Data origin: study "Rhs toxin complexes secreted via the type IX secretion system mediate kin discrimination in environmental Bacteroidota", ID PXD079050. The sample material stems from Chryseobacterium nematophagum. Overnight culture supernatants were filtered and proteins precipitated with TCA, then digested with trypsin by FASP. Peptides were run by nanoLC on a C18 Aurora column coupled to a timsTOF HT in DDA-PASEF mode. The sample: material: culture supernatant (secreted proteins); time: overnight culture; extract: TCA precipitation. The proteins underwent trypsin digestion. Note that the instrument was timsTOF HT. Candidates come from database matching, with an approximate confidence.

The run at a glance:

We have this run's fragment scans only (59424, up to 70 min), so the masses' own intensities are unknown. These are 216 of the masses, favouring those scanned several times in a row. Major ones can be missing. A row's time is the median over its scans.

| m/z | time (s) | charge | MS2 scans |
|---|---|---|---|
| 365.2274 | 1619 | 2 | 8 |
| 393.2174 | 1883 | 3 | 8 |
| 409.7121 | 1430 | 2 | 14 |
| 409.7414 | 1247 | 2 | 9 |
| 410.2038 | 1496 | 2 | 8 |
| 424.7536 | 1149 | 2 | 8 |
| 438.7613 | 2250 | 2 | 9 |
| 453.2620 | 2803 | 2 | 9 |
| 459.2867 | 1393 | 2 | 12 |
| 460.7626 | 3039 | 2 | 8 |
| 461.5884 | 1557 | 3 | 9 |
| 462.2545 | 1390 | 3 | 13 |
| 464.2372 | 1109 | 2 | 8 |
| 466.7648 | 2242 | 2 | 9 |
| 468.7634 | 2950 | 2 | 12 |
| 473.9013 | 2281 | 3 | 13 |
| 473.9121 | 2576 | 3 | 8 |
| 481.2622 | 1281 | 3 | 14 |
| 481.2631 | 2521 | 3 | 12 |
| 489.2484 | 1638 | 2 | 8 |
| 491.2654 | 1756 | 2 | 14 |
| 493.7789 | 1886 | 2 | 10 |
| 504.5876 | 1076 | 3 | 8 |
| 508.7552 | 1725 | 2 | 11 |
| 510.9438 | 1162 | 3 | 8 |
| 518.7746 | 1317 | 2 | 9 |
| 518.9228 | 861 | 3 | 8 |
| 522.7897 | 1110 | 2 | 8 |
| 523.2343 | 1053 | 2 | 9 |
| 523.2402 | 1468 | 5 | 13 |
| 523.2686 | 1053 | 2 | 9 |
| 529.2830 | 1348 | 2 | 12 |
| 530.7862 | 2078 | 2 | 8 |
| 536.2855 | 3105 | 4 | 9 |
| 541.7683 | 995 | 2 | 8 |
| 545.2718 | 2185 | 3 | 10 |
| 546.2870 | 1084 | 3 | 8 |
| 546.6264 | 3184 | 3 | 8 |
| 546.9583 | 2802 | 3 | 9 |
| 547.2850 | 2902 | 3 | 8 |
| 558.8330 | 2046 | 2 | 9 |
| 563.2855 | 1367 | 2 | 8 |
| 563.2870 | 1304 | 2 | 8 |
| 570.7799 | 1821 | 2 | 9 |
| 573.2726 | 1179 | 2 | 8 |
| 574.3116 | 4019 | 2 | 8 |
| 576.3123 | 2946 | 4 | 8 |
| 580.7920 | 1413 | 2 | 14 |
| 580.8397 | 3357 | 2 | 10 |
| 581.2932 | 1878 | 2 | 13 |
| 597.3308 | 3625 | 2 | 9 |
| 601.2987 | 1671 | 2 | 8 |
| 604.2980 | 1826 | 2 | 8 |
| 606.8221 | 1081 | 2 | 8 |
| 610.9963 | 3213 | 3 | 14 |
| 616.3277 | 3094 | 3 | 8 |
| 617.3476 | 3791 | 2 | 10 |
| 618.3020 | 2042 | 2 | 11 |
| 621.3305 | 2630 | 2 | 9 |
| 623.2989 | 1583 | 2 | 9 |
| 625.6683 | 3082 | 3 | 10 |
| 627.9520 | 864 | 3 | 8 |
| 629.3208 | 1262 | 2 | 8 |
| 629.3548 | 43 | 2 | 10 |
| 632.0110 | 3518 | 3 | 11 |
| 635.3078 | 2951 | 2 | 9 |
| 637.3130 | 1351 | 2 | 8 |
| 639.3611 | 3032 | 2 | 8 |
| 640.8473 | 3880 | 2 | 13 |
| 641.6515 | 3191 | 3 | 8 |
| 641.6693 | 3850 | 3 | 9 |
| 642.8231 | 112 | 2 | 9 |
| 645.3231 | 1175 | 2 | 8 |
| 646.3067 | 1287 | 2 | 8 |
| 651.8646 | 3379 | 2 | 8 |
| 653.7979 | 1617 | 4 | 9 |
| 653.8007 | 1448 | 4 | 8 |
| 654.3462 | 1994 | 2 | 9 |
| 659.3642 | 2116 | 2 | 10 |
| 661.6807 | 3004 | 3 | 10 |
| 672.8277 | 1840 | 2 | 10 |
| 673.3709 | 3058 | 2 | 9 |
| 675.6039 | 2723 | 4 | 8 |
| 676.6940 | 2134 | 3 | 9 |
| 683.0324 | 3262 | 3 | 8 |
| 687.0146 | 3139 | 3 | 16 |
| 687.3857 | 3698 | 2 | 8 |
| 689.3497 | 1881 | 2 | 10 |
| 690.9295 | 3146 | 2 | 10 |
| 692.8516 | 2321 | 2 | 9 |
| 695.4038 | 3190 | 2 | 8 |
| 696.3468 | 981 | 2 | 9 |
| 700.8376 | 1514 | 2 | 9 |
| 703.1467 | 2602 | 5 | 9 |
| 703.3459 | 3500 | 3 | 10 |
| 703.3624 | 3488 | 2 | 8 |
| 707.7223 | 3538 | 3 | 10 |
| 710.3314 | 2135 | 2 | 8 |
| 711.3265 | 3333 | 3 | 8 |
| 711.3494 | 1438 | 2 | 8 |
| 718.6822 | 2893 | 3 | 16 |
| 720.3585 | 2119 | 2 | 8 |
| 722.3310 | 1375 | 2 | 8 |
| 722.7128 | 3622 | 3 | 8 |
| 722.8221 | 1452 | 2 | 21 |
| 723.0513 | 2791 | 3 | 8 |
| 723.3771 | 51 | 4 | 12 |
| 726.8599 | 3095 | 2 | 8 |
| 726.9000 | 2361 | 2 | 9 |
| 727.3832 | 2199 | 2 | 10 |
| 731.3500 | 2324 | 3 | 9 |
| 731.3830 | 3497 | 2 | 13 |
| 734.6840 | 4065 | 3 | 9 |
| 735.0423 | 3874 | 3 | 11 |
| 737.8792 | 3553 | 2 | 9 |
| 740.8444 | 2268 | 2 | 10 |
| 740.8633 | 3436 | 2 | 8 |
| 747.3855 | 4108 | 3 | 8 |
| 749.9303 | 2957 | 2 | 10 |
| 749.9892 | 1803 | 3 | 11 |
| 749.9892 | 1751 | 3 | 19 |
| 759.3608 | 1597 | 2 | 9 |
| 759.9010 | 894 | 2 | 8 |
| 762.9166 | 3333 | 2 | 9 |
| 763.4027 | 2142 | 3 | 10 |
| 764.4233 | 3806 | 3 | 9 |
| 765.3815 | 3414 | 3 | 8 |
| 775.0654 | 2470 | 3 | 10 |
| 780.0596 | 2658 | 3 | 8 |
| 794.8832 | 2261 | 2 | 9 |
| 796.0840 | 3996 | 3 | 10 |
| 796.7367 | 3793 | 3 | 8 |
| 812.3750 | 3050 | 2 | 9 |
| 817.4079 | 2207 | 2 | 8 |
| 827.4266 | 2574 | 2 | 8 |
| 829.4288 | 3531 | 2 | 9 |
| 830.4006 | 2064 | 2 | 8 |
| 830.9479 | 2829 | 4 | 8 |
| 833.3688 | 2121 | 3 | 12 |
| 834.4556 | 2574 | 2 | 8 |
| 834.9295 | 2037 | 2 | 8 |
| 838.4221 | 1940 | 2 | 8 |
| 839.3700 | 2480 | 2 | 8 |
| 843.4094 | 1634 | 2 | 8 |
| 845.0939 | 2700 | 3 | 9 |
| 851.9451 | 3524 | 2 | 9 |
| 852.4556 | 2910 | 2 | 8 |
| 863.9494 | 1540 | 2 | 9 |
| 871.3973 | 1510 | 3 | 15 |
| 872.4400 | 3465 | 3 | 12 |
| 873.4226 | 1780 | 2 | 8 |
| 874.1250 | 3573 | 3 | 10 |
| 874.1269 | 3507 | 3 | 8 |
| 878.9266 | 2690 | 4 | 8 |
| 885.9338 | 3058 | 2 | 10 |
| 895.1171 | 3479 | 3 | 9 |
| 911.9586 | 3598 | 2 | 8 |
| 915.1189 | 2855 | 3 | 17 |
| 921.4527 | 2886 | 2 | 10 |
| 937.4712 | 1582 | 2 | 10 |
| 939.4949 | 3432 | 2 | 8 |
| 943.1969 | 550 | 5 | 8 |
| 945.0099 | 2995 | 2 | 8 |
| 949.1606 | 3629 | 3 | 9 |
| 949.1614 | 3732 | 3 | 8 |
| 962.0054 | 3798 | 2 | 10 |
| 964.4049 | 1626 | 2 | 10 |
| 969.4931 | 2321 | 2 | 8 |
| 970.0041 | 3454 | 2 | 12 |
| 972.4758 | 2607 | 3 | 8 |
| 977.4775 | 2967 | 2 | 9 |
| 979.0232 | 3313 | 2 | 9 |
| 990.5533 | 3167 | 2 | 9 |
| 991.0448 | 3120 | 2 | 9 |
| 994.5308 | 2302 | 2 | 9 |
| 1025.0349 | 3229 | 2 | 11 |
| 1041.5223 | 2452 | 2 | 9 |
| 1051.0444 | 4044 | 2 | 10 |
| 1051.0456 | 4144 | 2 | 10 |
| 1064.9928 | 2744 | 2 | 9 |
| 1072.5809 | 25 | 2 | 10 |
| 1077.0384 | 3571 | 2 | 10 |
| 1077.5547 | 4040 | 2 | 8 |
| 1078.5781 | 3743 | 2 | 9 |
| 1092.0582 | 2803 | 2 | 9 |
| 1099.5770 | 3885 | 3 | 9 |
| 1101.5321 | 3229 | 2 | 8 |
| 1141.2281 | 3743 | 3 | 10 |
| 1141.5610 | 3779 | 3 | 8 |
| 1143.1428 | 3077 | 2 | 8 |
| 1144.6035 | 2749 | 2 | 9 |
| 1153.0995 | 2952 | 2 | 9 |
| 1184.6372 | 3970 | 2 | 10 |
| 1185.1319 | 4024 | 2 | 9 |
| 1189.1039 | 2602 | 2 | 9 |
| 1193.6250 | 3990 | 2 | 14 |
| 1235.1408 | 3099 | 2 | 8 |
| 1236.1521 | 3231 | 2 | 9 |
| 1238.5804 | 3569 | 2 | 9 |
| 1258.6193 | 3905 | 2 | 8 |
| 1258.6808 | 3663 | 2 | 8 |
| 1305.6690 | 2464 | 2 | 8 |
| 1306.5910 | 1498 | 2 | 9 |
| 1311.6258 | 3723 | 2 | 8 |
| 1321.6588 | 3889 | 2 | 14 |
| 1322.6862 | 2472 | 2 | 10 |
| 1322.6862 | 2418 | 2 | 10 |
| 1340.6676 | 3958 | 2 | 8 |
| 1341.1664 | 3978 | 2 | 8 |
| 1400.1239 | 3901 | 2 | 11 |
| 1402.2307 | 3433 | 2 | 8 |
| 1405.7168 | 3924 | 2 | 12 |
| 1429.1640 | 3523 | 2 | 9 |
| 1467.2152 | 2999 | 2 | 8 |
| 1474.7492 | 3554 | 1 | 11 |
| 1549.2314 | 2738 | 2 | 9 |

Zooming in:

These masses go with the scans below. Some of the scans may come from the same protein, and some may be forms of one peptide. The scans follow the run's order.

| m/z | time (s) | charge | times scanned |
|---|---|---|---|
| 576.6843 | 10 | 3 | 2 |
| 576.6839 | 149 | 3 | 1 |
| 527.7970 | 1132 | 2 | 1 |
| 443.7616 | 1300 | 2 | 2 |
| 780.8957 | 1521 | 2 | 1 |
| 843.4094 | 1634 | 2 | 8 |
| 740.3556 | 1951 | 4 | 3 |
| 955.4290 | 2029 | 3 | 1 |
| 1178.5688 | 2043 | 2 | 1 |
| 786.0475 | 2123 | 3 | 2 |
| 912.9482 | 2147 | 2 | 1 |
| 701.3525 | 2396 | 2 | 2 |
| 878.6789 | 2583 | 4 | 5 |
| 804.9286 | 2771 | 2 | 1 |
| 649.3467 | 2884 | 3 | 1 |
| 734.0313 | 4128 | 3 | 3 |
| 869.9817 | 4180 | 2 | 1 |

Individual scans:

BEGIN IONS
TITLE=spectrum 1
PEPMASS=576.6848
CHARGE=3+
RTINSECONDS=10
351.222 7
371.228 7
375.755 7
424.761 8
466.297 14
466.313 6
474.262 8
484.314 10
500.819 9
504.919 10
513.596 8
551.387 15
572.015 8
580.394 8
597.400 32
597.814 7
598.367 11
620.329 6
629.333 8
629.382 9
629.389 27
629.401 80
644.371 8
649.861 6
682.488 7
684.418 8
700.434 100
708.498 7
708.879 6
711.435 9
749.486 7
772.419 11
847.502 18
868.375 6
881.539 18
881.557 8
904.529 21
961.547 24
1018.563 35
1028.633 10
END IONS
Best hit: EKIIIIGGGFAGLQLAK [very high, 99%]
From: NADH:ubiquinone reductase (non-electrogenic) (D1631_16360, A0A3M7TM97)
Identified fragments: y7 at 700.434; y6 at 629.401; y11 at 1018.563; b5 at 597.400; y10 at 961.547; y9 at 904.529; y8 at 847.502; b9 at 881.539; b4-H2O at 466.297; b10 at 1028.633; b4 at 484.314; b3 at 371.228; b7-H2O at 749.486

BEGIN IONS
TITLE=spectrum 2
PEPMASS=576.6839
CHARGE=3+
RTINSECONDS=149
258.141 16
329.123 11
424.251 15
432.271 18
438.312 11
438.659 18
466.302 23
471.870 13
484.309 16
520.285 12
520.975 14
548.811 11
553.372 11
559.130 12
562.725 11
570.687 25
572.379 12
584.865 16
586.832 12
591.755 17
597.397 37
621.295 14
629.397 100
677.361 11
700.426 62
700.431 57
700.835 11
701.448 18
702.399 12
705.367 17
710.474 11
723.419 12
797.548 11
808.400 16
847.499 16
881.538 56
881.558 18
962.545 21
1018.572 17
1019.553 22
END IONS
Same precursor as scan 1, but 2 min later. Shared peaks include that scan's b4, b5, b9, y6, y7, y8 and y11.
Best hit: EKIIIIGGGFAGLQLAK [very high, 99%]
From: NADH:ubiquinone reductase (non-electrogenic) (D1631_16360, A0A3M7TM97)
Identified fragments: y6 at 629.397; y7 at 700.431; b9 at 881.538; b5 at 597.397; prec-H2O^3 at 570.687; b4-H2O at 466.302; b9-H2O^2 at 432.271; y11 at 1018.572; b4 at 484.309; b2 at 258.141; y8 at 847.499; y8^2 at 424.251; y5 at 572.379; b6 at 710.474

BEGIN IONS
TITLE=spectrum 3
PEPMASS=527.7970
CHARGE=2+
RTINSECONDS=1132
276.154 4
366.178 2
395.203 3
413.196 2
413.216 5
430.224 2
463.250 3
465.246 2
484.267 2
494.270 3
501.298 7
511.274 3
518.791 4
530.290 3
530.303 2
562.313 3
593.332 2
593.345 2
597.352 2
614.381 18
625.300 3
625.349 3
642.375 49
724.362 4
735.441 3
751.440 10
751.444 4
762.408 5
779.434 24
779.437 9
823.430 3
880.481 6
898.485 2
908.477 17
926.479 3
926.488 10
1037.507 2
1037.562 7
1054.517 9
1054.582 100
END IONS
Best hit: RLC[Carbamidomethyl]VLHEK [very high, 98%]
From: Albumin (ALB, P02769, Bos taurus), a common contaminant
Identified fragments: prec at 1054.582; b5 at 642.375; b6 at 779.434; a5 at 614.381; b7 at 908.477; a6 at 751.440; y7-H2O at 880.481; b6-NH3 at 762.408; y3 at 413.216; y2 at 276.154; prec-H2O^2 at 518.791; b5-NH3 at 625.349; y3-H2O at 395.203; b4-H2O at 511.274; b3 at 430.224; b3-NH3 at 413.196; y7 at 898.485

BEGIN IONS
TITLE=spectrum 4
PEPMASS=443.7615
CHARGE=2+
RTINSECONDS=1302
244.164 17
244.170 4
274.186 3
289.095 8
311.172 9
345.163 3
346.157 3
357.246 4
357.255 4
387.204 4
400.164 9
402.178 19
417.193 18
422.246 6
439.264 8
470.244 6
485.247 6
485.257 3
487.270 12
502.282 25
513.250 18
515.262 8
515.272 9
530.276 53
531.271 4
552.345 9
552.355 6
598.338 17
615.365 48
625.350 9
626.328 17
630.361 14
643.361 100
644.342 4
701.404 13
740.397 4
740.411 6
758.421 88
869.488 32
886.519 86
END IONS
Best hit: KGAC[Carbamidomethyl]LLPK [very high, 99%]
From: Albumin (ALB, P02769, Bos taurus), a common contaminant
Identified fragments: b6 at 643.361; y7 at 758.421; prec at 886.519; b5 at 530.276; a6 at 615.365; a5 at 502.282; int(GAC[Carbamidomethyl]L) at 402.178; b5-NH3 at 513.250; b4 at 417.193; b6-NH3 at 626.328; y2 at 244.164; y5 at 630.361; y6 at 701.404; b4-NH3 at 400.164; b6-H2O at 625.350; int(GAC[Carbamidomethyl]) at 289.095; b7 at 740.411; y3 at 357.246; int(C[Carbamidomethyl]LL) at 387.204

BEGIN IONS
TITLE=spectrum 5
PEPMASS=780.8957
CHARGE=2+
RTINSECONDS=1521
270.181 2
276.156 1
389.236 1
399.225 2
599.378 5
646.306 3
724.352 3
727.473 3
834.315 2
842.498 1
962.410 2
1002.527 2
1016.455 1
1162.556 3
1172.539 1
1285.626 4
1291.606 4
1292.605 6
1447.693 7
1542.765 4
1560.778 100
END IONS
Best hit: LK[Formyl]EC[Carbamidomethyl]C[Carbamidomethyl]DKPLLEK [high, 85%]
From: Albumin (ALB, P02769, Bos taurus), a common contaminant
Identified fragments: prec at 1560.778; y11 at 1447.693; y5 at 599.378; y10 at 1291.606; b10 at 1285.626; y6 at 727.473; y9 at 1162.556; y11^2 at 724.352; y10^2 at 646.306; y8 at 1002.527; b2 at 270.181; b3 at 399.225; b6 at 834.315; b7 at 962.410; y2 at 276.156; y7 at 842.498; b9 at 1172.539; y3 at 389.236

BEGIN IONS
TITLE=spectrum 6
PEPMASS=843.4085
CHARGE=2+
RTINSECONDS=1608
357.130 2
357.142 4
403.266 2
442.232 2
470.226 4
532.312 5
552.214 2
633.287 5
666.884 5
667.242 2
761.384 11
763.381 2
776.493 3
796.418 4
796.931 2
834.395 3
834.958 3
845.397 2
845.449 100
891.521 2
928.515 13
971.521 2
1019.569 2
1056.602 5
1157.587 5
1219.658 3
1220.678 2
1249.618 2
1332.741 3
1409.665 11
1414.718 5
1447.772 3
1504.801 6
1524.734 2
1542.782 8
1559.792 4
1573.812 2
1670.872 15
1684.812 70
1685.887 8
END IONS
Best hit: YIC[Carbamidomethyl]DN[Deamidated]QDTISSKLK [high, 90%]
From: Albumin (ALB, P02769, Bos taurus), a common contaminant
Identified fragments: y12 at 1409.665; prec-H2O^2 at 834.395; y7 at 776.493; y9 at 1019.569; y11 at 1249.618; b4 at 552.214; b5 at 667.242; y8 at 891.521

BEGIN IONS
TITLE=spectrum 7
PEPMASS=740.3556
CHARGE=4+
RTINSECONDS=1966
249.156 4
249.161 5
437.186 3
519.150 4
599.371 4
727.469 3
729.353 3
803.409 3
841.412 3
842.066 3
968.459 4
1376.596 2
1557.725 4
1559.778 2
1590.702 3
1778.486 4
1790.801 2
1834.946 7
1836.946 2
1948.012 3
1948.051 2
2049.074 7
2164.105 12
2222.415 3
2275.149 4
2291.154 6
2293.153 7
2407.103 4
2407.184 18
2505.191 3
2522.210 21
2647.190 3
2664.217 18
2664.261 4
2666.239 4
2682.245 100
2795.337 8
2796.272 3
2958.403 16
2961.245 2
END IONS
Best hit: YIC[Carbamidomethyl]DNQDTISSKLKEC[Carbamidomethyl]C[Carbamidomethyl]DKPLLEK isolated at M+1 [very low, 35%] or YIC[Carbamidomethyl]DNQ[Deamidated]DTISSKLKEC[Carbamidomethyl]C[Carbamidomethyl]DKPLLEK [very low, 35%] or YIC[Carbamidomethyl]DN[Deamidated]QDTISSKLKEC[Carbamidomethyl]C[Carbamidomethyl]DKPLLEK [very low, 20%]
From: Albumin (ALB, P02769, Bos taurus), a common contaminant
Identified fragments for the first candidate: b22 at 2682.245; y22-NH3 at 2664.217; y18 at 2164.105; y17 at 2049.074; y15 at 1834.946; a2 at 249.161; b22-H2O at 2664.261; y19-NH3 at 2275.149; y5 at 599.371; b3 at 437.186; y16 at 1948.012; y6 at 727.469

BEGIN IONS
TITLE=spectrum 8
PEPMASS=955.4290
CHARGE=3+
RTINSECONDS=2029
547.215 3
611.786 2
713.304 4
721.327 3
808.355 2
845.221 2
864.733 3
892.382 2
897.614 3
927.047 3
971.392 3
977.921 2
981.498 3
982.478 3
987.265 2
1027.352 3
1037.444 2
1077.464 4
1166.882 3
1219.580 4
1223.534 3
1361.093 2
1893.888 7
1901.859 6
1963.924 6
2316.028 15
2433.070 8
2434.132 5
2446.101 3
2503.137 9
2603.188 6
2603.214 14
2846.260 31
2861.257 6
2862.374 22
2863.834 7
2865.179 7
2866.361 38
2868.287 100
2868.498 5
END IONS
Best hit: TC[Carbamidomethyl]VADESHAGC[Carbamidomethyl]EKSLHTLFGDELC[Carbamidomethyl]K [high, 90%]
From: Albumin (ALB, P02769, Bos taurus), a common contaminant
Identified fragments: b21 at 2316.028; y21 at 2433.070; y16 at 1893.888; y23 at 2603.188; y10 at 1219.580; b9 at 971.392; y6 at 721.327; b5 at 547.215

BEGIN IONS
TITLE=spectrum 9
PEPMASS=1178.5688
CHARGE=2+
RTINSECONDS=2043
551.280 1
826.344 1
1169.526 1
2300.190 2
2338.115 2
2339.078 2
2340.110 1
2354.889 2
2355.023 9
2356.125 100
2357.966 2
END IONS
Best hit: HLVDEPQNLIKQ[Deamidated]NC[Carbamidomethyl]DQFEK [very low, 15%] or HLVDEPQ[Deamidated]NLIKQNC[Carbamidomethyl]DQFEK [very low, 15%] or HLVDEPQNLIKQN[Deamidated]C[Carbamidomethyl]DQFEK [very low, 15%] or HLVDEPQNLIKQNC[Carbamidomethyl]DQFEK isolated at M+1 [very low, 10%]
From: Albumin (ALB, P02769, Bos taurus), a common contaminant, if the peptide is right
Identified fragments for the first candidate: prec at 2356.125; y6 at 826.344; y4 at 551.280

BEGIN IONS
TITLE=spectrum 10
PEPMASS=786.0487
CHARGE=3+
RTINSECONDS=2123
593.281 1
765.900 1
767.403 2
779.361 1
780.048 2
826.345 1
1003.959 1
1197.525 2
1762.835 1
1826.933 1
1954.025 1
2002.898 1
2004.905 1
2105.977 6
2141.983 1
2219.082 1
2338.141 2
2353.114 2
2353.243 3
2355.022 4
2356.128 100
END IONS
Best hit: HLVDEPQNLIKQN[Deamidated]C[Carbamidomethyl]DQFEK [low, 45%] or HLVDEPQNLIKQ[Deamidated]NC[Carbamidomethyl]DQFEK [low, 40%]
From: Albumin (ALB, P02769, Bos taurus), a common contaminant
Identified fragments for the first candidate: prec at 2356.128; y17 at 2105.977; prec-H2O^3 at 780.048; y9 at 1197.525; y16^2 at 1003.959; y14 at 1762.835; y18 at 2219.082; b13^2 at 765.900; y6 at 826.345

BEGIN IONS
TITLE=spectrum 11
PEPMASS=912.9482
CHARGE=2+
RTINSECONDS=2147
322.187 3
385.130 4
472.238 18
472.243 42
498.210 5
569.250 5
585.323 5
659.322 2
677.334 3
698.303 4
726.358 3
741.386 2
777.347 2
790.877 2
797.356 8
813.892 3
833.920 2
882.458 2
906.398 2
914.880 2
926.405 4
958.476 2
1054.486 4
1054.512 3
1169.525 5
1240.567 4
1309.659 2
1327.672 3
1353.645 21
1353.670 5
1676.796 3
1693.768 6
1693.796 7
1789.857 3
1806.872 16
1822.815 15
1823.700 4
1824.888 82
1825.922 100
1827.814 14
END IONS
Best hit: SHC[Carbamidomethyl]IAEVEKDAIPENL [very high, 99%]
From: Albumin (ALB, P02769, Bos taurus), a common contaminant
Identified fragments: prec at 1824.888; b12 at 1353.645; y4 at 472.238; b7 at 797.356; b15 at 1693.796; b5 at 569.250; y5 at 585.323; b4 at 498.210; b10 at 1169.525; b3 at 385.130; b6 at 698.303; b8 at 926.405; b11 at 1240.567; b9 at 1054.486; b12^2 at 677.334; y12 at 1327.672; y12-H2O at 1309.659; y8-NH3 at 882.458

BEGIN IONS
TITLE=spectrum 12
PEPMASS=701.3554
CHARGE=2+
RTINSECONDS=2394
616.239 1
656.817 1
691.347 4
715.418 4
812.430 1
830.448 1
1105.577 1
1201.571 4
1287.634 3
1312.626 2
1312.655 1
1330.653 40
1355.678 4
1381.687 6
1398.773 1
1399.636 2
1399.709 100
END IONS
Best hit: unknown

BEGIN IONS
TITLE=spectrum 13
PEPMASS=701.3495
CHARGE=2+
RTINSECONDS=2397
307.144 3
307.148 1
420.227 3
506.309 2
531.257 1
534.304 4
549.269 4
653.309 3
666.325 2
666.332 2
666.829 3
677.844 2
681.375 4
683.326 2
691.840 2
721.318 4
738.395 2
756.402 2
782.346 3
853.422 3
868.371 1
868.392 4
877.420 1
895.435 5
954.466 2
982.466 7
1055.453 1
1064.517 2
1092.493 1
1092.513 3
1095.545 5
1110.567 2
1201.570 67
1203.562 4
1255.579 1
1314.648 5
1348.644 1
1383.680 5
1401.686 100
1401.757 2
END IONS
Best hit: SLHT[Dehydrated]LFGDELC[Carbamidomethyl]K [moderate, 75%] or S[Dehydrated]LHTLFGDELC[Carbamidomethyl]K [very low, 15%]
From: Albumin (ALB, P02769, Bos taurus), a common contaminant
Identified fragments for the first candidate: prec at 1401.686; y10 at 1201.570; b9 at 982.466; y11 at 1314.648; b10 at 1095.545; b6 at 681.375; y7 at 868.392; y4 at 549.269; b5 at 534.304; y6 at 721.318; b8 at 853.422; y2 at 307.144; y3 at 420.227; b7 at 738.395; y9 at 1064.517; a9 at 954.466; a5 at 506.309; b11 at 1255.579; y4-H2O at 531.257

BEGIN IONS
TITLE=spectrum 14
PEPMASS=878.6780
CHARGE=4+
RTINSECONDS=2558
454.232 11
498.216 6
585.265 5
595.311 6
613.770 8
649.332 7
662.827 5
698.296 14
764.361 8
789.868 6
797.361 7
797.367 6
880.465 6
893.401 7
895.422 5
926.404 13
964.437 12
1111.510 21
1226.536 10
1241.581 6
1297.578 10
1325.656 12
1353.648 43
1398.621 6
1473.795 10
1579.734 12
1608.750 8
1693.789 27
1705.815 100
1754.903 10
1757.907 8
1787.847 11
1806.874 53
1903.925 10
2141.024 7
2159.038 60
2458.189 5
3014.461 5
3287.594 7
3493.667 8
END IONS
Relative to scan 11, the neutral mass is about 1686.80 Da heavier. Shared peaks include scan 11's b4, b6, b7, b8, b12 and b15. Moved by the same mass: that scan's y4 to 2159.038 (y19 here), y12 to 3014.461 (y27 here).
Best hit: SHC[Carbamidomethyl]IAEVEKDAIPENLPPLTADFAEDKDVC[Carbamidomethyl]K [very high, 98%]
From: Albumin (ALB, P02769, Bos taurus), a common contaminant
Identified fragments: y15 at 1705.815; y19 at 2159.038; b16 at 1806.874; b12 at 1353.648; b15 at 1693.789; y9 at 1111.510; b6 at 698.296; b8 at 926.404; a12 at 1325.656; b14 at 1579.734; y8 at 964.437; int(IPEN) at 454.232; y11 at 1297.578; y10 at 1226.536; b17 at 1903.925; y14 at 1608.750; y10^2 at 613.770; y6 at 764.361; b7 at 797.361; y29 at 3287.594; y5 at 649.332; y7 at 893.401; y19-H2O at 2141.024; b4 at 498.216; y12 at 1398.621; int(PPLTAD) at 595.311; y22 at 2458.189; b16-NH3^2 at 895.422; y27 at 3014.461; b10^2 at 585.265

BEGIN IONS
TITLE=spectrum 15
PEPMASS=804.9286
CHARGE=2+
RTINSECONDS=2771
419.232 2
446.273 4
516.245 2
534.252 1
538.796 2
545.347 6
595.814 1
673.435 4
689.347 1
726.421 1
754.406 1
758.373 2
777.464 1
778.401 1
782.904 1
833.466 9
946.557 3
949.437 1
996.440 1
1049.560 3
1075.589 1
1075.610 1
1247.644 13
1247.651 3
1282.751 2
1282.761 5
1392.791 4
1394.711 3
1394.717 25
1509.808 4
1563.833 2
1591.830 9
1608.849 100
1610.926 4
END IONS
Best hit: TLFGDELC[Carbamidomethyl]KVASLR [very high, 99%]
From: Albumin (ALB, P02769, Bos taurus), a common contaminant
Identified fragments: prec at 1608.849; y11 at 1247.644; y7 at 833.466; y5 at 545.347; y6 at 673.435; y4 at 446.273; y12 at 1394.711; y8 at 946.557; b4 at 419.232; b7-H2O at 758.373; b5-H2O at 516.245; y10^2 at 595.814; y9 at 1075.589; y13^2 at 754.406; b5 at 534.252; y12-NH3^2 at 689.347

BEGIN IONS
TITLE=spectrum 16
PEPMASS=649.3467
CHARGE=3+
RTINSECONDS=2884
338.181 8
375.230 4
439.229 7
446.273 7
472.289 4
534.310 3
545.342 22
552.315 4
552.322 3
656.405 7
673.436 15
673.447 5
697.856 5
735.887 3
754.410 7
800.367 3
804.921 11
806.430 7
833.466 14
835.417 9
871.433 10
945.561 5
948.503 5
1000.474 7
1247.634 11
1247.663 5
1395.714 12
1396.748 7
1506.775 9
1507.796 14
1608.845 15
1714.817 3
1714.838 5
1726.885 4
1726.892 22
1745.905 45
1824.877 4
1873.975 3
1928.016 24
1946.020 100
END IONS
Relative to scan 15, this peptide measures about 337.18 Da heavier. Shared peaks include that scan's y4, y5, y6, y7 and y11. Moved by the same mass: scan 15's b5 to 871.433 (b8 here).
Best hit: SLHTLFGDELC[Carbamidomethyl]KVASLR [very high, 99%]
From: Albumin (ALB, P02769, Bos taurus), a common contaminant
Identified fragments: prec at 1946.020; y15 at 1745.905; y5 at 545.342; y14 at 1608.845; y6 at 673.436; y7 at 833.466; y13 at 1507.796; y14^2 at 804.921; y11 at 1247.634; b8 at 871.433; b3 at 338.181; b4 at 439.229; y4 at 446.273; y6-NH3 at 656.405; b9 at 1000.474; y12^2 at 697.856; b5 at 552.315; b5-H2O at 534.310

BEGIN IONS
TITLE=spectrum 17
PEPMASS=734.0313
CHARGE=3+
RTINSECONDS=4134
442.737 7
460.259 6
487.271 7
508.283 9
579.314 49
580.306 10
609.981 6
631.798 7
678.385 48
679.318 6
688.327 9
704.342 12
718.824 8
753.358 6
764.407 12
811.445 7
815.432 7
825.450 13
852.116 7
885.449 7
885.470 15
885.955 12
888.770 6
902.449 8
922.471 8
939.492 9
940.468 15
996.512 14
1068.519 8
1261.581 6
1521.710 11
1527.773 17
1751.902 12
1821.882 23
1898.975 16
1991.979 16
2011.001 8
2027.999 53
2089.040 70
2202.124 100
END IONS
Best hit: ATEEQ[Deamidated]LKTVMENFVAFVDK [high, 95%]
From: Albumin (ALB, P02769, Bos taurus), a common contaminant
Identified fragments: y17 at 2027.999; y5 at 579.314; y6 at 678.385; b16-H2O at 1821.882; y13 at 1527.773; y16 at 1898.975; y15^2 at 885.470; y7 at 825.450; y13^2 at 764.407; y15-H2O at 1751.902; b12^2 at 688.327; y4 at 508.283; y8 at 939.492; y9 at 1068.519; b8 at 902.449; y17-NH3 at 2011.001; y8-NH3 at 922.471; b12-H2O^2 at 679.318; b13-NH3^2 at 753.358; int(KTVM) at 460.259; b11 at 1261.581

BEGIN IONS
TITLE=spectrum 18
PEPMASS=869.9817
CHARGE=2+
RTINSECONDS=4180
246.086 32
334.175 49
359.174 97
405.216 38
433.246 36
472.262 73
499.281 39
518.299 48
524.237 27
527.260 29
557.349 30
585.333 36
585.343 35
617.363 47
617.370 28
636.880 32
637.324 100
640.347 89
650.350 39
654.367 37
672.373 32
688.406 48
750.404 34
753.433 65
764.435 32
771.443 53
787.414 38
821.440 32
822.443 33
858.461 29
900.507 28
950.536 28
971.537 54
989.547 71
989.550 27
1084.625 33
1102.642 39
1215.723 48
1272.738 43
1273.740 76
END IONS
Best hit: MNLLLSVFAILGYVAD [very high, 99%]
From: TetR/AcrR family transcriptional regulator (D1632_01290, A0A3M7LDN0)
Identified fragments: y6 at 637.324; b3 at 359.174; b4 at 472.262; b7-H2O at 753.433; b9-H2O at 971.537; b7 at 771.443; int(SVF) at 334.175; b11 at 1215.723; b12 at 1272.738; b10 at 1102.642; int(SVFA) at 405.216; b6-H2O at 654.367; int(LGYV) at 433.246; b5 at 585.343; y7 at 750.404; y8 iso1 at 822.443; b10-H2O at 1084.625; y8 at 821.440; b6 at 672.373; b2 at 246.086; a5 at 557.349; b8-H2O at 900.507; b9 at 989.550; y5 at 524.237

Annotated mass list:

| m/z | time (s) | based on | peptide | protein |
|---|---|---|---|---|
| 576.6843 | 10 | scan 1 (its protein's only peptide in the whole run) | EKIIIIGGGFAGLQLAK | NADH:ubiquinone reductase (non-electrogenic) (A0A3M7TM97) (rests on one peptide) |
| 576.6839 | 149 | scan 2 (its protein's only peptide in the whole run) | EKIIIIGGGFAGLQLAK | NADH:ubiquinone reductase (non-electrogenic) (A0A3M7TM97) (rests on one peptide) |
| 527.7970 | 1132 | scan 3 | RLC[Carbamidomethyl]VLHEK | ALB of Bos taurus, a contaminant |
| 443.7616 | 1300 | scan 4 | KGAC[Carbamidomethyl]LLPK | ALB of Bos taurus, a contaminant |
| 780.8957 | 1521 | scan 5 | LK[Formyl]EC[Carbamidomethyl]C[Carbamidomethyl]DKPLLEK | ALB of Bos taurus, a contaminant |
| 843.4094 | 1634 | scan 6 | YIC[Carbamidomethyl]DN[Deamidated]QDTISSKLK | ALB of Bos taurus, a contaminant |
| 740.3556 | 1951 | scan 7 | YIC[Carbamidomethyl]DNQDTISSKLKEC[Carbamidomethyl]C[Carbamidomethyl]DKPLLEK isolated at M+1 (modification uncertain) | ALB of Bos taurus, a contaminant |
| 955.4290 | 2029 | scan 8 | TC[Carbamidomethyl]VADESHAGC[Carbamidomethyl]EKSLHTLFGDELC[Carbamidomethyl]K | ALB of Bos taurus, a contaminant |
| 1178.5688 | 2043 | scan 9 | HLVDEPQNLIKQ[Deamidated]NC[Carbamidomethyl]DQFEK (only a guess) | ALB of Bos taurus, a contaminant, if the peptide is right |
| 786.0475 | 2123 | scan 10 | HLVDEPQNLIKQN[Deamidated]C[Carbamidomethyl]DQFEK (site uncertain) | ALB of Bos taurus, a contaminant |
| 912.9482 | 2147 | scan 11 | SHC[Carbamidomethyl]IAEVEKDAIPENL | ALB of Bos taurus, a contaminant |
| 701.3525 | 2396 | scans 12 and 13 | SLHT[Dehydrated]LFGDELC[Carbamidomethyl]K (site uncertain) | ALB of Bos taurus, a contaminant |
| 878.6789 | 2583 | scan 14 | SHC[Carbamidomethyl]IAEVEKDAIPENLPPLTADFAEDKDVC[Carbamidomethyl]K | ALB of Bos taurus, a contaminant |
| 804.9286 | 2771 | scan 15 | TLFGDELC[Carbamidomethyl]KVASLR | ALB of Bos taurus, a contaminant |
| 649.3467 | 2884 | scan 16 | SLHTLFGDELC[Carbamidomethyl]KVASLR | ALB of Bos taurus, a contaminant |
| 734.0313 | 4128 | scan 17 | ATEEQ[Deamidated]LKTVMENFVAFVDK | ALB of Bos taurus, a contaminant |
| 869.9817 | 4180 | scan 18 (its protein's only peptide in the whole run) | MNLLLSVFAILGYVAD | TetR/AcrR family transcriptional regulator (A0A3M7LDN0) (rests on one peptide) |

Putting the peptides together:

- Scans 3, 4, 5, 6, 7, 8, 10, 11, 13, 14, 15, 16 and 17: 13 peptides of Albumin (ALB, P02769, Bos taurus), a common contaminant. These scans cover residues 76-105, 197-204, 286-340, 402-420, 482-489 and 562-580 of its 607 residues. Scan 9 may belong here too.